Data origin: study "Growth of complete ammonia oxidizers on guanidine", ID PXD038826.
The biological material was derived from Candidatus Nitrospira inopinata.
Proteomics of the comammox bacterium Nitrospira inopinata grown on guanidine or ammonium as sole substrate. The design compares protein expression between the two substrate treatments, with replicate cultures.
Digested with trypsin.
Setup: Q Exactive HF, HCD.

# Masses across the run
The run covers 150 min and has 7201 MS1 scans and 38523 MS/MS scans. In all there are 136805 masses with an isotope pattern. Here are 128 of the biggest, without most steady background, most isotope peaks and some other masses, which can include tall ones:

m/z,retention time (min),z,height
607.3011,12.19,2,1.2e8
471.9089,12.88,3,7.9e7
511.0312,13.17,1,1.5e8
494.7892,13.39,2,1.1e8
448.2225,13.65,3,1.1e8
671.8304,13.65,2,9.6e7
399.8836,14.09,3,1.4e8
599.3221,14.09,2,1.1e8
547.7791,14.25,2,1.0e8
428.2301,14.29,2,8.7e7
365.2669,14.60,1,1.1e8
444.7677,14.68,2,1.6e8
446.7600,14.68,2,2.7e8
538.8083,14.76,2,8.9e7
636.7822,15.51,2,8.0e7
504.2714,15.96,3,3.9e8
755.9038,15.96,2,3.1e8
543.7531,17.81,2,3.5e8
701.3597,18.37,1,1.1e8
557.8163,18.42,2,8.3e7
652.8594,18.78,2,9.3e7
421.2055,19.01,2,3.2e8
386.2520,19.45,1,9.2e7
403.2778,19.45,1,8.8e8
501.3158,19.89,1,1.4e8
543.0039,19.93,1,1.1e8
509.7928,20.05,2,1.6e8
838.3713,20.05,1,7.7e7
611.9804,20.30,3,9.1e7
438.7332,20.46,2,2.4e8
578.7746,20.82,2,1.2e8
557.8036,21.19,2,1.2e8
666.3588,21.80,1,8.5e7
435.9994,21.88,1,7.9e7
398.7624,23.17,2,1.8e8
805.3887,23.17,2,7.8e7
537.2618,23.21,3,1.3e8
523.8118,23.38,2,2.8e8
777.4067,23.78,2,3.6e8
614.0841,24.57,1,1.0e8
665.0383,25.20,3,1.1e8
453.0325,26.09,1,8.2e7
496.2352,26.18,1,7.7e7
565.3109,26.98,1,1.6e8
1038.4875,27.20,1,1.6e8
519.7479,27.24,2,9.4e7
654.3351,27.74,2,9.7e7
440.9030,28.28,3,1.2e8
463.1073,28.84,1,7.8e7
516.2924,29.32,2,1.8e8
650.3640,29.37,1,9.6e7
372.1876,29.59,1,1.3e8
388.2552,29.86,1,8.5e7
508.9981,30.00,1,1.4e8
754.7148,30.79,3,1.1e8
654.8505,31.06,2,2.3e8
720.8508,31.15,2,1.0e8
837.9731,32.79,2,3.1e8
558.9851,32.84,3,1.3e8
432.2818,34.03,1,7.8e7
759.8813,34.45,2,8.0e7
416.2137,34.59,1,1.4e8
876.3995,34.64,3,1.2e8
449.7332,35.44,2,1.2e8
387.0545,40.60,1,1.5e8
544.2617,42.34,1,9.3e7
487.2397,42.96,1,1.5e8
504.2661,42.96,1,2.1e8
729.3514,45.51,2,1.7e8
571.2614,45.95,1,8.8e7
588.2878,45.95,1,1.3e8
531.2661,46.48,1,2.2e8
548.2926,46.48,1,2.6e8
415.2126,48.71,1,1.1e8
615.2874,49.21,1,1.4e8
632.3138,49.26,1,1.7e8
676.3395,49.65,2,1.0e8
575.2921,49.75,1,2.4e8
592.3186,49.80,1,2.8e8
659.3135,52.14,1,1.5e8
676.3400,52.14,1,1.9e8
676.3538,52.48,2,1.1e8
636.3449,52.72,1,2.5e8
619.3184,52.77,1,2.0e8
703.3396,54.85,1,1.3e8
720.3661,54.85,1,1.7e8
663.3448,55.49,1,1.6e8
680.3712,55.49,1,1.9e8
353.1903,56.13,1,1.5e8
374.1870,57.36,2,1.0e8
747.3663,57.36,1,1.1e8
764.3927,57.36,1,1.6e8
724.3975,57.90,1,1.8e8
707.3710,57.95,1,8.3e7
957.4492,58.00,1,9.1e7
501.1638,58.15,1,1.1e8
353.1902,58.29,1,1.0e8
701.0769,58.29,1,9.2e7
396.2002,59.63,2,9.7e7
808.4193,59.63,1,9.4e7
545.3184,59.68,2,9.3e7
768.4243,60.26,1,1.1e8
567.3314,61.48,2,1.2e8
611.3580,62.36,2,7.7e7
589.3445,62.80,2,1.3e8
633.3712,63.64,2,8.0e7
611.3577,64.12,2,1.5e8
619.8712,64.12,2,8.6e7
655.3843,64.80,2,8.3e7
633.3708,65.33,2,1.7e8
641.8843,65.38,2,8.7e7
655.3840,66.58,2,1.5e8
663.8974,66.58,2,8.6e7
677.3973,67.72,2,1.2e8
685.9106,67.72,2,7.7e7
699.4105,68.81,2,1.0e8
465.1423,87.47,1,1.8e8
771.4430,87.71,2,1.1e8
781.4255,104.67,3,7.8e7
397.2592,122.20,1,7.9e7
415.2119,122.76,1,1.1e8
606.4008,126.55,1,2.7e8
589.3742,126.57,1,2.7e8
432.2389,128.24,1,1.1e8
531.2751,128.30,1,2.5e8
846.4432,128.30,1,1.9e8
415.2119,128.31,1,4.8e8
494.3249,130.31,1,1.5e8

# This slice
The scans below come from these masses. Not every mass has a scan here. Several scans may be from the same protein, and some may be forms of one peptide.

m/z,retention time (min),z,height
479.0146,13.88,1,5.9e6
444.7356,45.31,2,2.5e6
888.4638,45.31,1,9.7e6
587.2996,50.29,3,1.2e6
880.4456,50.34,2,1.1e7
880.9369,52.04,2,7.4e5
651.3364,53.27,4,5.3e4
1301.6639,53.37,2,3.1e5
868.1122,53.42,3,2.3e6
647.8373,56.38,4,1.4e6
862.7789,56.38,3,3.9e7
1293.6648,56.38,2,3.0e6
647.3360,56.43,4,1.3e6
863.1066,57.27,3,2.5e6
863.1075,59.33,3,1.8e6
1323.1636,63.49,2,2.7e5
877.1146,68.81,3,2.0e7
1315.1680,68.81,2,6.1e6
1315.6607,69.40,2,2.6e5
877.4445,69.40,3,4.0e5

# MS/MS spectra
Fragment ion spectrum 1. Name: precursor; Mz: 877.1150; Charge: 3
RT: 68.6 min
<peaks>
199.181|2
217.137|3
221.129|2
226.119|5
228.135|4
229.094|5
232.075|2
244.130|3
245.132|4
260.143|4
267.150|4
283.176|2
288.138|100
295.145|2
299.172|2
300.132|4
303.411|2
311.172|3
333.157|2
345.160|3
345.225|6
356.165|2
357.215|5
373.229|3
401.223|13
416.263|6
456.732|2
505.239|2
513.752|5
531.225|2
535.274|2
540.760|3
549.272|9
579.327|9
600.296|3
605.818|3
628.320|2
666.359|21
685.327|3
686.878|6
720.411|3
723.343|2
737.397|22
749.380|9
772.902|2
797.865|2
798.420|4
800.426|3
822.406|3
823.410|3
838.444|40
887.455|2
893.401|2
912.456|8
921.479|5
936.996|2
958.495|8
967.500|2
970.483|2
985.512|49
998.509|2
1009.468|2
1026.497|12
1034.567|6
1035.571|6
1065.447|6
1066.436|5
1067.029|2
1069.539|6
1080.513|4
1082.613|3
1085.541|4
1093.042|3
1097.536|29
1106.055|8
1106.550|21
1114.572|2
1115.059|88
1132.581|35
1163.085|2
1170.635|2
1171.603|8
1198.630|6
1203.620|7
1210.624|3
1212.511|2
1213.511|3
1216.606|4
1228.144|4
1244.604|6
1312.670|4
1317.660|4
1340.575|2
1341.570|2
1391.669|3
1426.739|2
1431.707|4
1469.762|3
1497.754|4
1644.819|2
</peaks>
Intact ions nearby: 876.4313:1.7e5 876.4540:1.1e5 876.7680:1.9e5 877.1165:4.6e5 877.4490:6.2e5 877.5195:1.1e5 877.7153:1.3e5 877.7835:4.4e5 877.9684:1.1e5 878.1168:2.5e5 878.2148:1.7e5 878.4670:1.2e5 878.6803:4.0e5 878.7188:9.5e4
Interpreted peaks: int. LN at 228.135; int. NN at 229.094; a(2) at 260.143; int. FF-CO at 267.150; b(2) at 288.138; int. FF at 295.145; int. NNA at 300.132; int. NAF at 333.157; y(3) at 345.225; a(3) at 373.229; b(3) at 401.223; y(4) at 416.263; y(5) at 579.327; y(6) at 666.359; int. PTDRNT at 685.327; y(7) at 737.397; b(13)++ at 749.380; y(14)++ at 772.902; y(8) at 838.444; y(17)++ at 958.495; y(9)-H2O at 967.500; y(9) at 985.512; b(9) at 1085.541; y(20)-H2O++ at 1106.055; y(20)-NH3++ at 1106.550; y(10)-H2O at 1114.572; y(20)++ at 1115.059; y(10) at 1132.581; y(21)-NH3++ at 1163.085; a(10) at 1170.635; y(21)++ at 1171.603; b(10) at 1198.630; y(11) at 1203.620; y(22)++ at 1228.144; b(11) at 1312.670; y(12) at 1317.660; y(13) at 1431.707; a(13) at 1469.762; b(13) at 1497.754; b(14) at 1644.819
Peptide: [+43.0058]-MLLPTDRNTLNNAFFTASYAGLR
Reliability: fairly high

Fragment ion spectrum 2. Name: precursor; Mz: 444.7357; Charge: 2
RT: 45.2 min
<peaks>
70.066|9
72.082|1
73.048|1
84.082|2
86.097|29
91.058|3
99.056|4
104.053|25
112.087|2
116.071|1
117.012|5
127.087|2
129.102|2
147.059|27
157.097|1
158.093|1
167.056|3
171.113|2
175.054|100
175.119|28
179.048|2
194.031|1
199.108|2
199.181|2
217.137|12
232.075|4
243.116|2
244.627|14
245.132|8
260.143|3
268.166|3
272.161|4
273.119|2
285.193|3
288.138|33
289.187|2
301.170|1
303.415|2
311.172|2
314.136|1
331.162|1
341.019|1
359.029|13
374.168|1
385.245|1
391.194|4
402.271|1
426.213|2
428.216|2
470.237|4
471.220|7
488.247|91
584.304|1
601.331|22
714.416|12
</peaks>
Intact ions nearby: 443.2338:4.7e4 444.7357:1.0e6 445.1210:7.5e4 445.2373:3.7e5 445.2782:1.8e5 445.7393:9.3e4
Compared with scan 1, the neutral mass is about 1740.87 Da lighter. Recurring here: scan 1's b(2). Shifted by that mass, divided by the ion's charge: that scan's y(20)++ to 244.627 (y(4)++ here), y(21)++ to 301.170 (y(5)++ here).
Interpreted peaks: imm(P) at 70.066; imm(L/I) at 86.097; imm(M) at 104.053; imm(R-NH3) at 112.087; a(1) at 147.059; y(1)-NH3 at 158.093; int. PT-CO at 171.113; b(1) at 175.054; y(1) at 175.119; int. PT at 199.108; y(4)++ at 244.627; a(2) at 260.143; y(2)-NH3 at 273.119; b(2) at 288.138; y(5)++ at 301.170; int. PTD at 314.136; y(3)-NH3 at 374.168; y(3) at 391.194; y(4)-H2O at 470.237; y(4)-NH3 at 471.220; y(4) at 488.247; y(5)-NH3 at 584.304; y(5) at 601.331; y(6) at 714.416
Peptide: [+43.0058]-MLLPTDR
Reliability: fairly high

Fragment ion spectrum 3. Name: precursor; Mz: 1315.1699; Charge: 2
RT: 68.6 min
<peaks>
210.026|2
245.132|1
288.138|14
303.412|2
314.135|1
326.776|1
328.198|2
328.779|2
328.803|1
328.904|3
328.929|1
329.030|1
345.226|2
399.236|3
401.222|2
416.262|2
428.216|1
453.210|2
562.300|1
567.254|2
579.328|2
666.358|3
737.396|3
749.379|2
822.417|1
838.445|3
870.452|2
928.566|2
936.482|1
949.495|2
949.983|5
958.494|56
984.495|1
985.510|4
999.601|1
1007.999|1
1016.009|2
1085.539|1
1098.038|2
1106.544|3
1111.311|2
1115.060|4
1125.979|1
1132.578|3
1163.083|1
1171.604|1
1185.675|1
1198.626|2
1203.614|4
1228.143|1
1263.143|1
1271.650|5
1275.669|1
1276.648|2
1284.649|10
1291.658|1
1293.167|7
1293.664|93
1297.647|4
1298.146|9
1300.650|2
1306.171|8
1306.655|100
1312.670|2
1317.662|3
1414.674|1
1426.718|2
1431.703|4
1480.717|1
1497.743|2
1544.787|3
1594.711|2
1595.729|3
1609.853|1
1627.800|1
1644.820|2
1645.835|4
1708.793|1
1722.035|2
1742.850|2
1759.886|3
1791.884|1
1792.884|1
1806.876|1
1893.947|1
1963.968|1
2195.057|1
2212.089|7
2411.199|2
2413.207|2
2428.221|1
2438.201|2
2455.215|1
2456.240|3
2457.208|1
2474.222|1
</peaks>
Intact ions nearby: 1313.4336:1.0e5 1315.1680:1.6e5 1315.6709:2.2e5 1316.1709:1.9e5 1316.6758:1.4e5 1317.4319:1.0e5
Same neutral mass as scan 1, at another charge and at about the same time. Shared peaks include scan 1's y(10), y(11), y(12), y(13), y(17)++, y(20)++, y(21)++ and y(22)++.
Interpreted peaks: b(2) at 288.138; int. PTD at 314.135; y(3)-NH3 at 328.198; y(3) at 345.226; y(4)-NH3 at 399.236; b(3) at 401.222; y(4) at 416.262; y(5)-NH3 at 562.300; y(5) at 579.328; y(6) at 666.358; y(7) at 737.396; b(13)++ at 749.379; y(8) at 838.445; b(7) at 870.452; y(17)-H2O++ at 949.495; y(17)-NH3++ at 949.983; y(17)++ at 958.494; b(8) at 984.495; y(9) at 985.510; y(18)++ at 1016.009; b(9) at 1085.539; y(20)-NH3++ at 1106.544; y(20)++ at 1115.060; y(10) at 1132.578; y(21)-NH3++ at 1163.083; y(21)++ at 1171.604; b(10) at 1198.626; y(11) at 1203.614; y(22)++ at 1228.143; p-H2O++ at 1306.171; p-NH3++ at 1306.655; b(11) at 1312.670; y(12) at 1317.662; y(13)-NH3 at 1414.674; b(12) at 1426.718; y(13) at 1431.703; b(13)-NH3 at 1480.717; b(13) at 1497.743; y(14) at 1544.787; b(14)-NH3 at 1627.800; b(14) at 1644.820; y(15) at 1645.835; y(16)-NH3 at 1742.850; y(16) at 1759.886; b(15) at 1791.884; b(15) iso1 at 1792.884; b(17) at 1963.968; y(20)-NH3 at 2212.089; b(22)-NH3 at 2438.201; b(22) at 2455.215
Peptide: [+43.0058]-MLLPTDRNTLNNAFFTASYAGLR
Reliability: medium

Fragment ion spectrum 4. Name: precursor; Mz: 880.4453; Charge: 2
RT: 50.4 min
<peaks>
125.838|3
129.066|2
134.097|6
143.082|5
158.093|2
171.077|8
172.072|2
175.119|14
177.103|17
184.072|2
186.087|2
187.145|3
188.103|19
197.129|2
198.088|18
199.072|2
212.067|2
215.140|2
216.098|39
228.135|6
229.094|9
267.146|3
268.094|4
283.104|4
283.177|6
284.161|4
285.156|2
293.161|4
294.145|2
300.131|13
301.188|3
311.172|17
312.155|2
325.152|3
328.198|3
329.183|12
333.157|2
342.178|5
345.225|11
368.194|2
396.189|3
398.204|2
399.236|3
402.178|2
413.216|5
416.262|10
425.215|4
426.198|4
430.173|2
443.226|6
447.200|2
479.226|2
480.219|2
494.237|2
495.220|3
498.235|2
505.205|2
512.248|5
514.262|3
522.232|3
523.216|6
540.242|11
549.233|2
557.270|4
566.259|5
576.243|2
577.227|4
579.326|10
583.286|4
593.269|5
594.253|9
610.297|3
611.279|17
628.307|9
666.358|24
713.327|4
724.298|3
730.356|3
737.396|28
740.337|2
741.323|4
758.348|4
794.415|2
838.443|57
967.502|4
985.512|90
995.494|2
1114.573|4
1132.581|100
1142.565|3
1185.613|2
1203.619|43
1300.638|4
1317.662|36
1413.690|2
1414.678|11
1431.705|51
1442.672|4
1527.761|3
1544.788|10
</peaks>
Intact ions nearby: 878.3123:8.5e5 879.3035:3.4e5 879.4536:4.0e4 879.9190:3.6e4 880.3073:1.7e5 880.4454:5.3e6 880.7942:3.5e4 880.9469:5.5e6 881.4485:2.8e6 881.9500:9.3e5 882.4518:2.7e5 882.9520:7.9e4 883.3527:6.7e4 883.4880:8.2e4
Against scan 1, this peptide measures about 869.45 Da lighter. Shared peaks include scan 1's y(6), y(7), y(8), y(9), y(10), y(11), y(12) and y(13). Shifted by that mass: scan 1's b(9) to 216.098 (b(2) here), b(10) to 329.183 (b(3) here), b(11) to 443.226 (b(4) here), b(13) to 628.307 (b(6) here).
Interpreted peaks: int. AG at 129.066; y(1)-NH3 at 158.093; y(1) at 175.119; int. NA at 186.087; int. TL-CO at 187.145; a(2) at 188.103; int. TL-H2O at 197.129; b(2)-H2O at 198.088; b(2)-NH3 at 199.072; int. TL at 215.140; b(2) at 216.098; int. LN at 228.135; int. NN at 229.094; int. NNA at 300.131; a(3) at 301.188; b(3)-H2O at 311.172; b(3)-NH3 at 312.155; y(3)-NH3 at 328.198; b(3) at 329.183; int. NAF at 333.157; int. LNN at 342.178; y(3) at 345.225; y(4)-NH3 at 399.236; int. LNNA at 413.216; y(4) at 416.262; b(4)-H2O at 425.215; b(4)-NH3 at 426.198; b(4) at 443.226; int. NNAF at 447.200; b(5)-NH3 at 540.242; b(5) at 557.270; y(5) at 579.326; b(6)-H2O at 610.297; b(6)-NH3 at 611.279; b(6) at 628.307; y(6) at 666.358; y(7) at 737.396; b(7)-NH3 at 758.348; y(8) at 838.443; y(9)-H2O at 967.502; y(9) at 985.512; y(10)-H2O at 1114.573; y(10) at 1132.581; y(11)-H2O at 1185.613; y(11) at 1203.619; y(12)-NH3 at 1300.638; y(12) at 1317.662; y(13)-H2O at 1413.690; y(13)-NH3 at 1414.678; y(13) at 1431.705; y(14)-NH3 at 1527.761; y(14) at 1544.788
Peptide: NTLNNAFFTASYAGLR
Reliability: high

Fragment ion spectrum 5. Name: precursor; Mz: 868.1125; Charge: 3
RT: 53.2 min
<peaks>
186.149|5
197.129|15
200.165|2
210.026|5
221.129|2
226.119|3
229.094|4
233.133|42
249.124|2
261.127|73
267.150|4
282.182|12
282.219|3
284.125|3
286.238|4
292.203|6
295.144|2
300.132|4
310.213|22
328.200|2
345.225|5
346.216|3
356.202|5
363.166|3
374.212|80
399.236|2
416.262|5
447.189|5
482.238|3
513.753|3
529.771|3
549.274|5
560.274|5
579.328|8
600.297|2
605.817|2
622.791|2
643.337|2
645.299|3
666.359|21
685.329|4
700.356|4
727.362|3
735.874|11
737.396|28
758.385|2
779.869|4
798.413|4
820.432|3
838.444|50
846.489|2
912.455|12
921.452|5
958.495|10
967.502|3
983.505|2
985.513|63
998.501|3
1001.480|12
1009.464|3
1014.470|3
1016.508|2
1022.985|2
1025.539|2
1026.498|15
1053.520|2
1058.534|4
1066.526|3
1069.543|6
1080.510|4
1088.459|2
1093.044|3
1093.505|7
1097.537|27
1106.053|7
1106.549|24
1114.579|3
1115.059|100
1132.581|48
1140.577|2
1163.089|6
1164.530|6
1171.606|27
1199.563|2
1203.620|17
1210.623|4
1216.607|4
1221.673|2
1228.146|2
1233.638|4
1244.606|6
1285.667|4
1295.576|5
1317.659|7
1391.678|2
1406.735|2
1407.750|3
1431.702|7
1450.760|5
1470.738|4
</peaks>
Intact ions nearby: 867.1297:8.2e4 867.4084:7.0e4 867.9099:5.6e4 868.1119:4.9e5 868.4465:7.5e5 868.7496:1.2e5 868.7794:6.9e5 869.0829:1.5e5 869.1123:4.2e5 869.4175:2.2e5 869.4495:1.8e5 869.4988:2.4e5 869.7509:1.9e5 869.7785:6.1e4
Compared with scan 1, the neutral mass is about 27.01 Da lighter. The peaks in common include scan 1's y(9), y(10), y(11), y(12), y(13), y(17)++, y(20)++ and y(22)++. Moved by the same mass: scan 1's b(2) to 261.127, b(3) to 374.212, b(9) to 1058.534, b(11) to 1285.667, b(13) to 1470.738.
Interpreted peaks: b(2)-CH4SO at 197.129; int. FT-CO at 221.129; int. NN at 229.094; a(2) at 233.133; int. FT at 249.124; b(2) at 261.127; int. FF-CO at 267.150; int. FF at 295.144; int. NNA at 300.132; b(3)-CH4SO at 310.213; y(3)-NH3 at 328.200; y(3) at 345.225; a(3) at 346.216; b(3)-H2O at 356.202; b(3) at 374.212; y(4)-NH3 at 399.236; y(4) at 416.262; b(9)++ at 529.771; y(5) at 579.328; b(11)++ at 643.337; y(6) at 666.359; int. PTDRNT at 685.329; b(12)++ at 700.356; b(13)-NH3++ at 727.362; b(13)++ at 735.874; y(7) at 737.396; y(8)-H2O at 820.432; y(8) at 838.444; y(17)++ at 958.495; y(9)-H2O at 967.502; y(9) at 985.513; b(9) at 1058.534; y(19)++ at 1066.526; y(20)-H2O++ at 1106.053; y(20)-NH3++ at 1106.549; y(10)-H2O at 1114.579; y(20)++ at 1115.059; y(10) at 1132.581; y(21)-NH3++ at 1163.089; y(11) at 1203.620; y(22)++ at 1228.146; b(11) at 1285.667; y(12) at 1317.659; b(13)-CH4SO at 1406.735; b(13)-CH4SO iso1 at 1407.750; y(13) at 1431.702; b(13) at 1470.738
Peptide: M[+15.9949]LLPTDRNTLNNAFFTASYAGLR
Reliability: high

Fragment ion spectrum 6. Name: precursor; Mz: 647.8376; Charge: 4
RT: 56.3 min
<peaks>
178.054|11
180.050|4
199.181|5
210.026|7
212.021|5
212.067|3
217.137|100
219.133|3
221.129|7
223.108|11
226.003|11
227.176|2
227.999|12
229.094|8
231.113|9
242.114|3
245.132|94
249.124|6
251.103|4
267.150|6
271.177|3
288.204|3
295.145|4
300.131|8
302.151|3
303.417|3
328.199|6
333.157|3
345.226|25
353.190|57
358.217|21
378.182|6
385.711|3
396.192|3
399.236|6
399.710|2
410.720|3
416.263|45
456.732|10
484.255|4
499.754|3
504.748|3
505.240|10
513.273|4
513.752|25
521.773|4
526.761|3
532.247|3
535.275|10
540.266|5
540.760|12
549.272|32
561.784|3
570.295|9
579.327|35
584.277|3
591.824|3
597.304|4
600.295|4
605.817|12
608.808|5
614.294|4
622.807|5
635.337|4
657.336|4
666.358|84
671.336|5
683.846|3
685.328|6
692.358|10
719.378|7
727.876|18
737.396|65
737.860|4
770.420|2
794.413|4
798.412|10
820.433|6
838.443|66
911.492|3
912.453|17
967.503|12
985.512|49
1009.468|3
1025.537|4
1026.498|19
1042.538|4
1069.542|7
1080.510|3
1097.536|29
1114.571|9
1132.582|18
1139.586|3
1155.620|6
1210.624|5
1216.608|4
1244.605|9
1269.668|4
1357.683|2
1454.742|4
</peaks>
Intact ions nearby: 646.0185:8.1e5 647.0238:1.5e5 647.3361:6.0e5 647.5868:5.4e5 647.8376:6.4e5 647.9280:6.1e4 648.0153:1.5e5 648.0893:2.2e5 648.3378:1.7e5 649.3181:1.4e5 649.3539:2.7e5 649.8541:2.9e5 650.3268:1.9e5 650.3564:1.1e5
Interpreted peaks: int. LL-CO at 199.181; a(2) at 217.137; int. FT-CO at 221.129; int. SY-CO at 223.108; int. LL at 227.176; int. NN at 229.094; int. FT-H2O at 231.113; b(2) at 245.132; int. FT at 249.124; int. SY at 251.103; int. FF-CO at 267.150; y(2)-NH3 at 271.177; y(2) at 288.204; int. FF at 295.145; int. NNA at 300.131; y(3)-NH3 at 328.199; int. NAF at 333.157; y(3) at 345.226; b(3) at 358.217; int. FFT-H2O at 378.182; int. FFT at 396.192; y(4)-NH3 at 399.236; y(8)-H2O++ at 410.720; y(4) at 416.263; y(9)-H2O++ at 484.255; b(9)++ at 521.773; y(5) at 579.327; int. PTDRN at 584.277; b(11)++ at 635.337; y(6) at 666.358; b(12)-NH3++ at 683.846; int. PTDRNT at 685.328; b(12)++ at 692.358; b(13)++ at 727.876; y(7) at 737.396; y(8)-H2O at 820.433; y(8) at 838.443; y(9)-H2O at 967.503; y(9) at 985.512; b(9) at 1042.538; y(10)-H2O at 1114.571; y(10) at 1132.582; b(10) at 1155.620; b(11) at 1269.668; b(13) at 1454.742
Peptide: MLLPTDRNTLNNAFFTASYAGLR via the M+2 peak
Reliability: high

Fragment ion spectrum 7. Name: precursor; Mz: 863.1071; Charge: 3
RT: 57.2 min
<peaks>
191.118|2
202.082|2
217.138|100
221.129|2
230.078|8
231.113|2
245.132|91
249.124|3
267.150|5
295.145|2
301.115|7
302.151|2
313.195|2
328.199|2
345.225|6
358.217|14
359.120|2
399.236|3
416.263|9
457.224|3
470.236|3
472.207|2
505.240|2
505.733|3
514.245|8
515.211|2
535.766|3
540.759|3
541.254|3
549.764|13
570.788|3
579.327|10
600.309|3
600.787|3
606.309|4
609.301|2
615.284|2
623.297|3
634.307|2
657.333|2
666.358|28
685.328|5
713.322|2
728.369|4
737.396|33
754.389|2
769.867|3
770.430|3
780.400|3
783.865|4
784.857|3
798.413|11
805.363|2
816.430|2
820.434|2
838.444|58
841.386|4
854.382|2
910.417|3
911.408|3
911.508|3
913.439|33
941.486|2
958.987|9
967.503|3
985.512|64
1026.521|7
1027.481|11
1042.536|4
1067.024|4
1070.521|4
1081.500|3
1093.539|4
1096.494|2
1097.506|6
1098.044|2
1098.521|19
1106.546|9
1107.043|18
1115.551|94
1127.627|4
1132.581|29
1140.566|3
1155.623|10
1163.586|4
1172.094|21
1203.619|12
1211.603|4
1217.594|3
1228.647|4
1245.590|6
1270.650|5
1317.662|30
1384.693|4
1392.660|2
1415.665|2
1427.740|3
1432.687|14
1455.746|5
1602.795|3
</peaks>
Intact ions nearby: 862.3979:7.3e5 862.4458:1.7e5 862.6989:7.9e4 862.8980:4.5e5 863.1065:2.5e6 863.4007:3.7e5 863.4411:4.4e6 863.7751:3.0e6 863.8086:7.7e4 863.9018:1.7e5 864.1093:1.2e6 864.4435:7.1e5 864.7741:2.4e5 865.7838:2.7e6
Against scan 5, the neutral mass is about 15.02 Da lighter. Shared peaks include that scan's y(5), y(6), y(7), y(8), y(9), y(10), y(11) and y(12). Moved by the same mass, divided by the ion's charge: that scan's b(11) to 1270.650, b(13)++ to 728.369.
Interpreted peaks: int. N[+0.9840]N-CO at 202.082; a(2) at 217.138; int. FT-CO at 221.129; int. N[+0.9840]N at 230.078; int. FT-H2O at 231.113; b(2) at 245.132; int. FT at 249.124; int. FF-CO at 267.150; int. FF at 295.145; int. N[+0.9840]NA at 301.115; y(3)-NH3 at 328.199; y(3) at 345.225; b(3) at 358.217; y(4)-NH3 at 399.236; y(4) at 416.263; int. PTDR at 470.236; y(5) at 579.327; y(6) at 666.358; int. PTDRNT at 685.328; b(13)++ at 728.369; y(7) at 737.396; y(8)-H2O at 820.434; y(8) at 838.444; b(8) at 941.486; y(17)++ at 958.987; y(9)-H2O at 967.503; y(9) at 985.512; b(9) at 1042.536; y(19)++ at 1067.024; y(20)-H2O++ at 1106.546; y(20)-NH3++ at 1107.043; y(20)++ at 1115.551; a(10) at 1127.627; y(10) at 1132.581; b(10) at 1155.623; y(21)-NH3++ at 1163.586; y(21)++ at 1172.094; y(11) at 1203.619; b(11) at 1270.650; y(12) at 1317.662; b(12) at 1384.693; y(13)-NH3 at 1415.665; y(13) at 1432.687; b(14) at 1602.795
Peptide: MLLPTDRNTLN[+0.9840]NAFFTASYAGLR
Reliability: high

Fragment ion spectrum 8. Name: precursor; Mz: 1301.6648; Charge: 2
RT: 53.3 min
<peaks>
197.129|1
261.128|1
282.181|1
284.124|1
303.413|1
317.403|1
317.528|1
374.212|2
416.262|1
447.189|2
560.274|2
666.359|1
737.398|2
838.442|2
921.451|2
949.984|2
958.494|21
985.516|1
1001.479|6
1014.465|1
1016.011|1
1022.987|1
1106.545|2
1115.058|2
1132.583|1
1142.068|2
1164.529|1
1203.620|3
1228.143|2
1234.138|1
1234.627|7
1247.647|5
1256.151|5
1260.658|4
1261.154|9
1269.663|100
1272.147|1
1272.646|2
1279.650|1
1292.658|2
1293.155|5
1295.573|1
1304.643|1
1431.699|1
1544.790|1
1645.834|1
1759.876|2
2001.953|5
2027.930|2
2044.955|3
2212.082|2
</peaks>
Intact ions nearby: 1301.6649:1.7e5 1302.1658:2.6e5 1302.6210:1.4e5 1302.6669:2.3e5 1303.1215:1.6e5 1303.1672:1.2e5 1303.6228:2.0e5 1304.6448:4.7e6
The same neutral mass as scan 5, in a different charge state and at about the same time. Shared peaks include scan 5's y(8), y(9), y(10), y(11), y(13), y(17)++, y(20)++ and y(22)++.
Interpreted peaks: b(2)-CH4SO at 197.129; b(2) at 261.128; b(3) at 374.212; y(4) at 416.262; y(6) at 666.359; y(7) at 737.398; y(8) at 838.442; y(17)-NH3++ at 949.984; y(17)++ at 958.494; y(9) at 985.516; y(18)++ at 1016.011; y(20)-NH3++ at 1106.545; y(20)++ at 1115.058; y(10) at 1132.583; y(11) at 1203.620; y(22)++ at 1228.143; p-CH4SO++ at 1269.663; p-H2O++ at 1292.658; p-NH3++ at 1293.155; y(13) at 1431.699; y(14) at 1544.790; y(15) at 1645.834; y(16) at 1759.876; y(20)-NH3 at 2212.082
Peptide: M[+15.9949]LLPTDRNTLNNAFFTASYAGLR
Reliability: high

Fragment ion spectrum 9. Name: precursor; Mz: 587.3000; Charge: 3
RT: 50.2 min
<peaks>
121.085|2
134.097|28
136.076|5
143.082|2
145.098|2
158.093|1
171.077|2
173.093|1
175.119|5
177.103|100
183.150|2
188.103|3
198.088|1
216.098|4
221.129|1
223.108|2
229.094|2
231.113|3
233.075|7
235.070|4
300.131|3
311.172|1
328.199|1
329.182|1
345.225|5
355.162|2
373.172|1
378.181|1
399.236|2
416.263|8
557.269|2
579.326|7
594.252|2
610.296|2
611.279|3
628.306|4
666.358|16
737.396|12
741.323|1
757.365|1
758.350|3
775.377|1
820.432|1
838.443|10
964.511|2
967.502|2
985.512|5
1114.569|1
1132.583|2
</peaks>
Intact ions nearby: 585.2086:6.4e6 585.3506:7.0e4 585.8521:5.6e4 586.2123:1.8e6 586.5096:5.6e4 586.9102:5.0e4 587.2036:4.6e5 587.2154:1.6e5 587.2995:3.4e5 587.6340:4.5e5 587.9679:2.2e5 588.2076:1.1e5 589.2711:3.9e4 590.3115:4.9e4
The same neutral mass as scan 4, in a different charge state and at about the same time. Shared peaks include scan 4's y(3), y(4), y(5), y(6), y(7), y(8), y(9) and y(10).
Interpreted peaks: imm(Y) at 136.076; y(1)-NH3 at 158.093; y(1) at 175.119; a(2) at 188.103; b(2)-H2O at 198.088; b(2) at 216.098; int. NNA at 300.131; b(3)-H2O at 311.172; y(3)-NH3 at 328.199; b(3) at 329.182; y(3) at 345.225; y(4)-NH3 at 399.236; y(4) at 416.263; b(5) at 557.269; y(5) at 579.326; b(6)-H2O at 610.296; b(6)-NH3 at 611.279; b(6) at 628.306; y(6) at 666.358; y(7) at 737.396; b(7)-H2O at 757.365; b(7)-NH3 at 758.350; b(7) at 775.377; y(8)-H2O at 820.432; y(8) at 838.443; y(9)-H2O at 967.502; y(9) at 985.512; y(10)-H2O at 1114.569; y(10) at 1132.583
Peptide: NTLNNAFFTASYAGLR
Reliability: high

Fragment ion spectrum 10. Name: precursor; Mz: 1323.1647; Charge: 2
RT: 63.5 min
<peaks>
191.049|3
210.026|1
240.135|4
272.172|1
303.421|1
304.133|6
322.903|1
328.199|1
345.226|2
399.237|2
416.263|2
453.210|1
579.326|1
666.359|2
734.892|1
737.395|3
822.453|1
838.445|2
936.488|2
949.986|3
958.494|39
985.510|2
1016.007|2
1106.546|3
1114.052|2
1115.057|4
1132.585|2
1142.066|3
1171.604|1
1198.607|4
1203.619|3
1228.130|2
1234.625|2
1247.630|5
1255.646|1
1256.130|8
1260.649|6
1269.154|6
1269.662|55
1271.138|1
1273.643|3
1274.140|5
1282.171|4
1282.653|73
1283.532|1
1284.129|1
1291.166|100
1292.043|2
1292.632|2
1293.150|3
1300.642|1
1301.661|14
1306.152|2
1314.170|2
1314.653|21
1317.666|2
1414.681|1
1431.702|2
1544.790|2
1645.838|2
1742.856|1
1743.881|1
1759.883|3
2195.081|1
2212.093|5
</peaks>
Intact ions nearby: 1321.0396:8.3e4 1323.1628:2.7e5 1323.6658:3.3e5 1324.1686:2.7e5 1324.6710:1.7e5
Relative to scan 1, this peptide measures about 15.99 Da heavier. Shared peaks include that scan's y(9), y(10), y(11), y(12), y(13), y(17)++, y(20)++ and y(21)++. Shifted by that mass: that scan's b(2) to 304.133.
Interpreted peaks: b(1) at 191.049; b(2)-CH4SO at 240.135; b(2) at 304.133; y(3)-NH3 at 328.199; y(3) at 345.226; y(4)-NH3 at 399.237; y(4) at 416.263; y(5) at 579.326; y(6) at 666.359; y(7) at 737.395; b(7)-CH4SO at 822.453; y(8) at 838.445; b(8)-CH4SO at 936.488; y(17)-NH3++ at 949.986; y(17)++ at 958.494; y(9) at 985.510; y(18)++ at 1016.007; y(20)++ at 1115.057; y(10) at 1132.585; y(21)++ at 1171.604; y(11) at 1203.619; p-CH4SO++ at 1291.166; y(12)-NH3 at 1300.642; p-H2O++ at 1314.170; p-NH3++ at 1314.653; y(12) at 1317.666; y(13)-NH3 at 1414.681; y(13) at 1431.702; y(14) at 1544.790; y(15) at 1645.838; y(16)-NH3 at 1742.856; b(15)-CH4SO at 1743.881; y(16) at 1759.883
Peptide: [+43.0058]-M[+15.9949]LLPTDRNTLNNAFFTASYAGLR
Reliability: fairly high

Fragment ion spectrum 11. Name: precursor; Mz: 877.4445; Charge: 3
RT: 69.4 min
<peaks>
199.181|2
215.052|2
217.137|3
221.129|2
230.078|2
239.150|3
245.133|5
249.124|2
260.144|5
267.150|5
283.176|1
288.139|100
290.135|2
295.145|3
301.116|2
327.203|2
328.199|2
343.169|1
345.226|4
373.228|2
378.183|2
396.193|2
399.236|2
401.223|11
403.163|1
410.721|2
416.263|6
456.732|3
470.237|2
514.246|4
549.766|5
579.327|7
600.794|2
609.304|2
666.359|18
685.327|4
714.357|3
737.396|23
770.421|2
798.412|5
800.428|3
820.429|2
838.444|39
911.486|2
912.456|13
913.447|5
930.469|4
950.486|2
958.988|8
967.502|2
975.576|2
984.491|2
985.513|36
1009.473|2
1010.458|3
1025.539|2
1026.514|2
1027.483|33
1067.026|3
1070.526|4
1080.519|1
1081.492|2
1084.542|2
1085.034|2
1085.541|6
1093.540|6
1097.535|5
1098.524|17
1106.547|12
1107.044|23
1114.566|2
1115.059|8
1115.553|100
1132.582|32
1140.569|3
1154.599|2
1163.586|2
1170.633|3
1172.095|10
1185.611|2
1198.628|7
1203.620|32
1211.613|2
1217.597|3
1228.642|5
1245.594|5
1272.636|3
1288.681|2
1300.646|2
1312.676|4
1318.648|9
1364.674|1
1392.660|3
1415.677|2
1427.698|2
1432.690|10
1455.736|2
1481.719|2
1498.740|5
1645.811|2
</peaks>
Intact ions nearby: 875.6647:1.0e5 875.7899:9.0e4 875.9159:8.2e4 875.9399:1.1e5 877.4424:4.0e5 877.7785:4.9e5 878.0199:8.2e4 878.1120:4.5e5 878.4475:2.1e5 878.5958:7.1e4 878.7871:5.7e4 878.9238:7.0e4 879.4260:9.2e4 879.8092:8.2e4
Compared with scan 5, the neutral mass is about 28.00 Da heavier. Recurring here: scan 5's y(5), y(6), y(7), y(8), y(9), y(10), y(11) and y(20)++. Moved by the same mass, divided by the ion's charge: scan 5's b(12)++ to 714.357, b(13) to 1498.740.
Interpreted peaks: int. FT-CO at 221.129; int. FT at 249.124; int. FF-CO at 267.150; int. FF at 295.145; y(3)-NH3 at 328.199; y(3) at 345.226; int. FFT-H2O at 378.183; int. FFT at 396.193; y(4)-NH3 at 399.236; y(8)-H2O++ at 410.721; y(4) at 416.263; int. PTDR at 470.237; y(5) at 579.327; y(6) at 666.359; int. PTDRNT at 685.327; b(12)++ at 714.357; y(7) at 737.396; y(8)-H2O at 820.429; y(8) at 838.444; y(9)-H2O at 967.502; y(9) at 985.513; y(20)-NH3++ at 1106.547; y(20)-NH3++ iso1 at 1107.044; y(10)-H2O at 1114.566; y(20)++ at 1115.059; y(10)-NH3 at 1115.553; y(10) at 1132.582; y(11)-H2O at 1185.611; y(11) at 1203.620; y(12)-NH3 at 1300.646; b(12) at 1427.698; b(13)-NH3 at 1481.719; b(13) at 1498.740; b(14) at 1645.811
Peptide: [+27.9949]-M[+15.9949]LLPTDRNTLNNAFFTASYAGLR
Reliability: fairly high

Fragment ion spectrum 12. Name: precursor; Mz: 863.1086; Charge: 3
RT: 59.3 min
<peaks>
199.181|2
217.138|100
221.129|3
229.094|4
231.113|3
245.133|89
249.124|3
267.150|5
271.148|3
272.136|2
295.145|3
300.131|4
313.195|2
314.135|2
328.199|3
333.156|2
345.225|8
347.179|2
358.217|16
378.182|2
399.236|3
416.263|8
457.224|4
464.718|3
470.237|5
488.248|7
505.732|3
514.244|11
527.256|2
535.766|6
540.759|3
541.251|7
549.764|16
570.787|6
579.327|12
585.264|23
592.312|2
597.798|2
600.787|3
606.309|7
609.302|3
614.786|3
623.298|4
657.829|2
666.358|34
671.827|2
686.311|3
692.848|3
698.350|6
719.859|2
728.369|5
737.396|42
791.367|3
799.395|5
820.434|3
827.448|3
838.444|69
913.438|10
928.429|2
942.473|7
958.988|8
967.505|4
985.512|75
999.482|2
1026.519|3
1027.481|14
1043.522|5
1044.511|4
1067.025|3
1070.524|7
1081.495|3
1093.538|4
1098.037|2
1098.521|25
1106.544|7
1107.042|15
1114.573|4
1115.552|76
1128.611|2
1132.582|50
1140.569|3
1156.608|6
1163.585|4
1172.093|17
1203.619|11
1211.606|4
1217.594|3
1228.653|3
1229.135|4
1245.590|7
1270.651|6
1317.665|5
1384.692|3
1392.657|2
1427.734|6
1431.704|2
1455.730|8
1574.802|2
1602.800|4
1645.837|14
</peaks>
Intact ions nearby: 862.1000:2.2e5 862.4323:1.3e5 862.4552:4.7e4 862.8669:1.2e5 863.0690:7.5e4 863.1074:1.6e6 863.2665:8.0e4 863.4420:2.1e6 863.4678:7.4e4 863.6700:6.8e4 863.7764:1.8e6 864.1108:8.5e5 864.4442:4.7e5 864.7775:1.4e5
The same precursor as scan 7, but 2 min later. A modification may sit on another residue here, which would move the fragments between the two sites. Recurring here: that scan's y(9), y(10), y(11), y(12), y(17)++, y(19)++, y(20)++ and y(21)++.
Interpreted peaks: a(2) at 217.138; int. FT-CO at 221.129; int. NN at 229.094; int. FT-H2O at 231.113; b(2) at 245.133; int. FT at 249.124; int. FF-CO at 267.150; int. DR at 272.136; int. FF at 295.145; int. NNA at 300.131; int. PTD at 314.135; y(3)-NH3 at 328.199; int. NAF at 333.156; y(3) at 345.225; b(3) at 358.217; y(4)-NH3 at 399.236; y(4) at 416.263; int. PTDR at 470.237; y(5) at 579.327; int. PTDRN[+0.9840] at 585.264; y(6) at 666.358; int. PTDRN[+0.9840]T at 686.311; b(12)++ at 692.848; b(13)-NH3++ at 719.859; b(13)++ at 728.369; y(7) at 737.396; y(8)-H2O at 820.434; b(7) at 827.448; y(8) at 838.444; b(8) at 942.473; y(17)++ at 958.988; y(9)-H2O at 967.505; y(9) at 985.512; b(9) at 1043.522; y(19)++ at 1067.025; y(20)-H2O++ at 1106.544; y(20)-NH3++ at 1107.042; y(10)-H2O at 1114.573; y(20)++ at 1115.552; a(10) at 1128.611; y(10) at 1132.582; b(10) at 1156.608; y(21)-NH3++ at 1163.585; y(21)++ at 1172.093; y(11) at 1203.619; b(11) at 1270.651; y(12) at 1317.665; b(12) at 1384.692; a(13) at 1427.734; y(13) at 1431.704; b(13) at 1455.730; a(14) at 1574.802; b(14) at 1602.800; y(15) at 1645.837
Peptide: MLLPTDRN[+0.9840]TLNNAFFTASYAGLR
Reliability: high

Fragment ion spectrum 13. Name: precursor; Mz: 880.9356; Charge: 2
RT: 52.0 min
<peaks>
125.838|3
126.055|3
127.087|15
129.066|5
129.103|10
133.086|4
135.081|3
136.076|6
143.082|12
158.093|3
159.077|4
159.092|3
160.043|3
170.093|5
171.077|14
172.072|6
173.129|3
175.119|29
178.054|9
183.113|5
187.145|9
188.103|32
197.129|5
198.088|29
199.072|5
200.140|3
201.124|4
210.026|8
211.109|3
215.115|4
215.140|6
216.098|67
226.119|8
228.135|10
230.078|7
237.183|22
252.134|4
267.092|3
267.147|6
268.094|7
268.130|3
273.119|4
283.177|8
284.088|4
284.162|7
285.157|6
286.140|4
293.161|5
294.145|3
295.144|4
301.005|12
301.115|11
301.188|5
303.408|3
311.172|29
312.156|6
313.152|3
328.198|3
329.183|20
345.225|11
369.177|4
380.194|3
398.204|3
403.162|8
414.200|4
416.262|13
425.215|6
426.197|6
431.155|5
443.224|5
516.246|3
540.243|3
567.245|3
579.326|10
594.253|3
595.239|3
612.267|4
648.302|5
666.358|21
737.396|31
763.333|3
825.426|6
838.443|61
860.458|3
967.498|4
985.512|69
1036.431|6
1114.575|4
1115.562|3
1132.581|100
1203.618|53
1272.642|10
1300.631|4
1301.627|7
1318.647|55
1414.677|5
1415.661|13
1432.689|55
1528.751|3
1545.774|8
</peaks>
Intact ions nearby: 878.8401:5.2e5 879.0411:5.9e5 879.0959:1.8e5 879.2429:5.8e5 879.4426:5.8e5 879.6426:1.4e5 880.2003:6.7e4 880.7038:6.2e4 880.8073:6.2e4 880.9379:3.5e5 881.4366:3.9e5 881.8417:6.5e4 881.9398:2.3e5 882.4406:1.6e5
Relative to scan 9, this peptide measures about 0.98 Da heavier. Shared peaks include that scan's y(3), y(4), y(5), y(6), y(7), y(8), y(9) and y(10).
Interpreted peaks: int. AG at 129.066; imm(Y) at 136.076; y(1)-NH3 at 158.093; int. AS at 159.077; y(1) at 175.119; int. TL-CO at 187.145; a(2) at 188.103; int. TL-H2O at 197.129; b(2)-H2O at 198.088; b(2)-NH3 at 199.072; int. LN-CO at 200.140; int. TL at 215.140; b(2) at 216.098; int. LN at 228.135; int. NN[+0.9840] at 230.078; int. FF at 295.144; int. NN[+0.9840]A at 301.115; a(3) at 301.188; b(3)-H2O at 311.172; b(3)-NH3 at 312.156; y(3)-NH3 at 328.198; b(3) at 329.183; y(3) at 345.225; int. LNN[+0.9840]A at 414.200; y(4) at 416.262; b(4)-H2O at 425.215; b(4)-NH3 at 426.197; b(4) at 443.224; b(5)-H2O at 540.243; y(5) at 579.326; b(6)-NH3 at 612.267; y(6) at 666.358; y(7) at 737.396; y(8) at 838.443; y(9)-H2O at 967.498; y(9) at 985.512; y(10)-H2O at 1114.575; y(10)-NH3 at 1115.562; y(10) at 1132.581; y(11) at 1203.618; y(12)-H2O at 1300.631; y(12)-NH3 at 1301.627; y(12) at 1318.647; y(13)-H2O at 1414.677; y(13)-NH3 at 1415.661; y(13) at 1432.689; y(14)-NH3 at 1528.751; y(14) at 1545.774
Peptide: NTLNN[+0.9840]AFFTASYAGLR
Reliability: high

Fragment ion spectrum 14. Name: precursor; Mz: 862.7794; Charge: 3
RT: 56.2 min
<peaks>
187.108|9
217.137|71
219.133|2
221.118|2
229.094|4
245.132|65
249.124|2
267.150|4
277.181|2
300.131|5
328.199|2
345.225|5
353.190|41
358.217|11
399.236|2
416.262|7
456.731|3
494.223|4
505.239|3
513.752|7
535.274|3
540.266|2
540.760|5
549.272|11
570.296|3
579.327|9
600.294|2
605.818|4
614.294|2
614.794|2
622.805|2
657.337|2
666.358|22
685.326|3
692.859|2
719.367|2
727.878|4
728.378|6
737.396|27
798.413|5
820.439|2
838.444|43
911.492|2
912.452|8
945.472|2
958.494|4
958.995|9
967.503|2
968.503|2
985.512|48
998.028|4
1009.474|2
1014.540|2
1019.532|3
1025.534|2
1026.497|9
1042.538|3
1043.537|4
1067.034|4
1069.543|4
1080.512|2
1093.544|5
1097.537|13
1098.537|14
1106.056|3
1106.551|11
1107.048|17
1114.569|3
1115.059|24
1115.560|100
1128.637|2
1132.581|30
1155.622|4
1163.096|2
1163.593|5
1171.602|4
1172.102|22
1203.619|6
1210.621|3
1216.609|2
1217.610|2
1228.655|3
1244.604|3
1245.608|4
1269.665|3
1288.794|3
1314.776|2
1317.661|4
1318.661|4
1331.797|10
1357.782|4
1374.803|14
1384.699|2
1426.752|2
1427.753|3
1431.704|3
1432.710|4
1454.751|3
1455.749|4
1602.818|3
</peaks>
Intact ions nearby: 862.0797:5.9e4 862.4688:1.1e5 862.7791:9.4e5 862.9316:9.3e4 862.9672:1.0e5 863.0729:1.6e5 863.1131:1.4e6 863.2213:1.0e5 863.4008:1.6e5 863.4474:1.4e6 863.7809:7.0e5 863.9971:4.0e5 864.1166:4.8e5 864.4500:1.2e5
Against scan 7, the neutral mass is about 0.98 Da lighter. The peaks in common include scan 7's y(5), y(6), y(7), y(8), y(9), y(10), y(11) and y(12). Moved by the same mass, divided by the ion's charge: scan 7's b(11) to 1269.665, b(13)++ to 727.878, y(13) to 1431.704, y(17)++ to 958.494, y(20)++ to 1115.059.
Interpreted peaks: a(2) at 217.137; int. NN at 229.094; b(2) at 245.132; int. FT at 249.124; int. NNA at 300.131; y(3)-NH3 at 328.199; y(3) at 345.225; b(3) at 358.217; y(4)-NH3 at 399.236; y(4) at 416.262; y(5) at 579.327; y(6) at 666.358; int. PTDRNT at 685.326; b(13)-NH3++ at 719.367; b(13)++ at 727.878; b(13)++ iso1 at 728.378; y(7) at 737.396; y(8)-H2O at 820.439; y(8) at 838.444; y(17)++ at 958.494; y(9)-H2O at 967.503; y(9)-H2O iso1 at 968.503; y(9) at 985.512; a(9) at 1014.540; b(9) at 1042.538; b(9) iso1 at 1043.537; y(20)-H2O++ at 1106.056; y(20)-NH3++ at 1106.551; y(20)-NH3++ iso1 at 1107.048; y(10)-H2O at 1114.569; y(20)++ at 1115.059; y(10)-NH3 at 1115.560; y(10) at 1132.581; b(10) at 1155.622; y(21)-NH3++ at 1163.096; y(21)-NH3++ iso1 at 1163.593; y(21)++ at 1171.602; y(11) at 1203.619; b(11) at 1269.665; y(12) at 1317.661; y(12) iso1 at 1318.661; a(13) at 1426.752; a(13) iso1 at 1427.753; y(13) at 1431.704; y(13) iso1 at 1432.710; b(13) at 1454.751; b(13) iso1 at 1455.749
Peptide: MLLPTDRNTLNNAFFTASYAGLR
Reliability: high

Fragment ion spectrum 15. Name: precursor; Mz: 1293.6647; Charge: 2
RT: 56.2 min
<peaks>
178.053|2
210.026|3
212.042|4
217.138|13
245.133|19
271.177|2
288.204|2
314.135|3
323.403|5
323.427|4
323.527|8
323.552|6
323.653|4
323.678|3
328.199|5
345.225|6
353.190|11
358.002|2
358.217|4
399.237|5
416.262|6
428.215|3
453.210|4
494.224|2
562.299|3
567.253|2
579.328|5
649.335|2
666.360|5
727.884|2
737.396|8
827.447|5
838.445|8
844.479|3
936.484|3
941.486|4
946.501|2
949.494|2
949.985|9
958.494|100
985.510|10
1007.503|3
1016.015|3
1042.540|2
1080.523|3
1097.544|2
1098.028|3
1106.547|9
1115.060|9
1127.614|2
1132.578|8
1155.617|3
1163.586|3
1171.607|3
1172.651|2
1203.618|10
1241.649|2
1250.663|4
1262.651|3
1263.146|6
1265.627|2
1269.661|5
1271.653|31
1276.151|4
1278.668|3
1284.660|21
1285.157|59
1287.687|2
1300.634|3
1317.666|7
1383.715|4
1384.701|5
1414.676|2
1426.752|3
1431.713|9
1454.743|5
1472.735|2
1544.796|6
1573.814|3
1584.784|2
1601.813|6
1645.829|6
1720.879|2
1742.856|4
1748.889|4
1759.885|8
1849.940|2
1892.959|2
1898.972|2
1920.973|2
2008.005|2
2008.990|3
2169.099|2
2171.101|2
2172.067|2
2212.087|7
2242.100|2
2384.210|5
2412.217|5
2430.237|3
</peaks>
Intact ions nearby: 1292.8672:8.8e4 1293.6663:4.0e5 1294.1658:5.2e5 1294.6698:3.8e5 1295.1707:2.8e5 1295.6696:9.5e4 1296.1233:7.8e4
The same neutral mass as scan 14, in a different charge state and at about the same time. Shared peaks include that scan's y(9), y(10), y(11), y(12), y(13), y(17)++, y(20)++ and y(21)++.
Interpreted peaks: a(2) at 217.138; b(2) at 245.133; y(2)-NH3 at 271.177; y(2) at 288.204; int. PTD at 314.135; y(3)-NH3 at 328.199; y(3) at 345.225; b(3) at 358.217; y(4)-NH3 at 399.237; y(4) at 416.262; y(5)-NH3 at 562.299; y(5) at 579.328; y(6)-NH3 at 649.335; y(6) at 666.360; b(13)++ at 727.884; y(7) at 737.396; b(7) at 827.447; y(8) at 838.445; b(8) at 941.486; y(17)-H2O++ at 949.494; y(17)-NH3++ at 949.985; y(17)++ at 958.494; y(9) at 985.510; y(18)-NH3++ at 1007.503; y(18)++ at 1016.015; b(9) at 1042.540; y(20)-NH3++ at 1106.547; y(20)++ at 1115.060; y(10) at 1132.578; b(10) at 1155.617; y(21)++ at 1171.607; y(11) at 1203.618; b(11) at 1269.661; p-H2O++ at 1284.660; p-NH3++ at 1285.157; y(12)-NH3 at 1300.634; y(12) at 1317.666; b(12) at 1383.715; y(13)-NH3 at 1414.676; a(13) at 1426.752; y(13) at 1431.713; b(13) at 1454.743; y(14) at 1544.796; a(14) at 1573.814; b(14)-NH3 at 1584.784; b(14) at 1601.813; y(15) at 1645.829; y(16)-NH3 at 1742.856; b(15) at 1748.889; y(16) at 1759.885; b(16) at 1849.940; y(17)-NH3 at 1898.972; b(17) at 1920.973; b(18) at 2008.005; y(20)-NH3 at 2212.087; b(20) at 2242.100; a(22) at 2384.210; b(22) at 2412.217
Peptide: MLLPTDRNTLNNAFFTASYAGLR
Reliability: high

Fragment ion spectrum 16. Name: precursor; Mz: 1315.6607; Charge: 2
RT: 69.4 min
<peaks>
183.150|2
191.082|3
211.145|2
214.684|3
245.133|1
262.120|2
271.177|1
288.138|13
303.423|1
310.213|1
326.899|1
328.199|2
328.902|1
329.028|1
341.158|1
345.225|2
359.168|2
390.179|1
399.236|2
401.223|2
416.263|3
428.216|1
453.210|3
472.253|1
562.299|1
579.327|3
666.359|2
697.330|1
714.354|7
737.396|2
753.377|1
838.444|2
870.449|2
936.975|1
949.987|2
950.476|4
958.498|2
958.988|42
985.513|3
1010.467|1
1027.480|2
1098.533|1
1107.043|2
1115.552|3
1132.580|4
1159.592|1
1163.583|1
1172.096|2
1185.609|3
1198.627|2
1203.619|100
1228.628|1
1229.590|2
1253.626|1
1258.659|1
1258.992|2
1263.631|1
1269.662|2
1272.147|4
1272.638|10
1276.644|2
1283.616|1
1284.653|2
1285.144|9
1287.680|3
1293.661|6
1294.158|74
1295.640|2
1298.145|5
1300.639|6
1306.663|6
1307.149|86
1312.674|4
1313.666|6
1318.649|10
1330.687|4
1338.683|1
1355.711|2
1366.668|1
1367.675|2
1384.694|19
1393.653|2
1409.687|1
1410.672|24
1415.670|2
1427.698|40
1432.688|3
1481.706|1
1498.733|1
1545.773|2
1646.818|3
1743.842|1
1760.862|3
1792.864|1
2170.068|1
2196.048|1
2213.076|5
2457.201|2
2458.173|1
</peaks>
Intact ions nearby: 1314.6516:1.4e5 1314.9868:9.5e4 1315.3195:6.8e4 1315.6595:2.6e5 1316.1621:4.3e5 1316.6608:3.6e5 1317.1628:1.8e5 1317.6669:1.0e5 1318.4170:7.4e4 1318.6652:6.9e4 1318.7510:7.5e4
Interpreted peaks: int. LP-CO at 183.150; int. LP at 211.145; y(2)-NH3 at 271.177; y(3)-NH3 at 328.199; y(3) at 345.225; y(4)-NH3 at 399.236; y(4) at 416.263; y(5)-NH3 at 562.299; y(5) at 579.327; y(6) at 666.359; b(6)-H2O at 697.330; b(12)++ at 714.354; y(7) at 737.396; y(8) at 838.444; y(17)-NH3++ at 949.987; y(17)++ at 958.498; y(9) at 985.513; y(10)-NH3 at 1115.552; y(10) at 1132.580; y(11)-H2O at 1185.609; y(11) at 1203.619; b(11)-H2O at 1295.640; y(12)-NH3 at 1300.639; p-H2O++ at 1306.663; p-NH3++ at 1307.149; b(11) at 1313.666; b(12)-H2O at 1409.687; b(12)-NH3 at 1410.672; b(12) at 1427.698; b(13)-NH3 at 1481.706; b(13) at 1498.733; b(15) at 1792.864
Peptide: [+27.9949]-M[+15.9949]LLPTDRNTLNNAFFTASYAGLR
Reliability: very low
Competing matches: M[+15.9949]LLPT[+27.9949]DRNTLNNAFFTASYAGLR - very low
Too few site-determining ions to place the modification firmly.

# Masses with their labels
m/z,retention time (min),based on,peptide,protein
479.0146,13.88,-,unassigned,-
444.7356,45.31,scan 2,[+43.0058]-MLLPTDR,Short chain amide porin (A0A0S4KUZ2)
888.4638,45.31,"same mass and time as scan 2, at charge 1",[+43.0058]-MLLPTDR,Short chain amide porin (A0A0S4KUZ2)
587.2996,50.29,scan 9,NTLNNAFFTASYAGLR,Short chain amide porin (A0A0S4KUZ2)
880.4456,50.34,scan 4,NTLNNAFFTASYAGLR,Short chain amide porin (A0A0S4KUZ2)
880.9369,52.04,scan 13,NTLNN[+0.9840]AFFTASYAGLR,Short chain amide porin (A0A0S4KUZ2)
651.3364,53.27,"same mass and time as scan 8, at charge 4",M[+15.9949]LLPTDRNTLNNAFFTASYAGLR,Short chain amide porin (A0A0S4KUZ2)
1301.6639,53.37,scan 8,M[+15.9949]LLPTDRNTLNNAFFTASYAGLR,Short chain amide porin (A0A0S4KUZ2)
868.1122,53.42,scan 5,M[+15.9949]LLPTDRNTLNNAFFTASYAGLR,Short chain amide porin (A0A0S4KUZ2)
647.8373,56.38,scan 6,MLLPTDRNTLNNAFFTASYAGLR via the M+2 peak,Short chain amide porin (A0A0S4KUZ2)
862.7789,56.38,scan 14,MLLPTDRNTLNNAFFTASYAGLR,Short chain amide porin (A0A0S4KUZ2)
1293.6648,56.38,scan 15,MLLPTDRNTLNNAFFTASYAGLR,Short chain amide porin (A0A0S4KUZ2)
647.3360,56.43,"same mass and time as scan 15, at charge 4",MLLPTDRNTLNNAFFTASYAGLR,Short chain amide porin (A0A0S4KUZ2)
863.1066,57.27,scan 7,MLLPTDRNTLN[+0.9840]NAFFTASYAGLR,Short chain amide porin (A0A0S4KUZ2)
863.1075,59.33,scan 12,MLLPTDRN[+0.9840]TLNNAFFTASYAGLR,Short chain amide porin (A0A0S4KUZ2)
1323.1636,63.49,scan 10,[+43.0058]-M[+15.9949]LLPTDRNTLNNAFFTASYAGLR,Short chain amide porin (A0A0S4KUZ2)
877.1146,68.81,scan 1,[+43.0058]-MLLPTDRNTLNNAFFTASYAGLR,Short chain amide porin (A0A0S4KUZ2)
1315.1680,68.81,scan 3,[+43.0058]-MLLPTDRNTLNNAFFTASYAGLR (uncertain),"Short chain amide porin (A0A0S4KUZ2), if the peptide is right"
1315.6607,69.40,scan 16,[+27.9949]-M[+15.9949]LLPTDRNTLNNAFFTASYAGLR (only a guess),"Short chain amide porin (A0A0S4KUZ2), if the peptide is right"
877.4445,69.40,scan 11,[+27.9949]-M[+15.9949]LLPTDRNTLNNAFFTASYAGLR,Short chain amide porin (A0A0S4KUZ2)

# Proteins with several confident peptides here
- Scans 1, 2, 4, 5, 6, 7, 8, 9, 10, 11, 12, 13, 14 and 15: 3 peptides of Short chain amide porin (NITINOP_2921, A0A0S4KUZ2, Candidatus Nitrospira). These scans cover residues 153-175 of its 435 residues. Scans 3 and 16 may belong here too.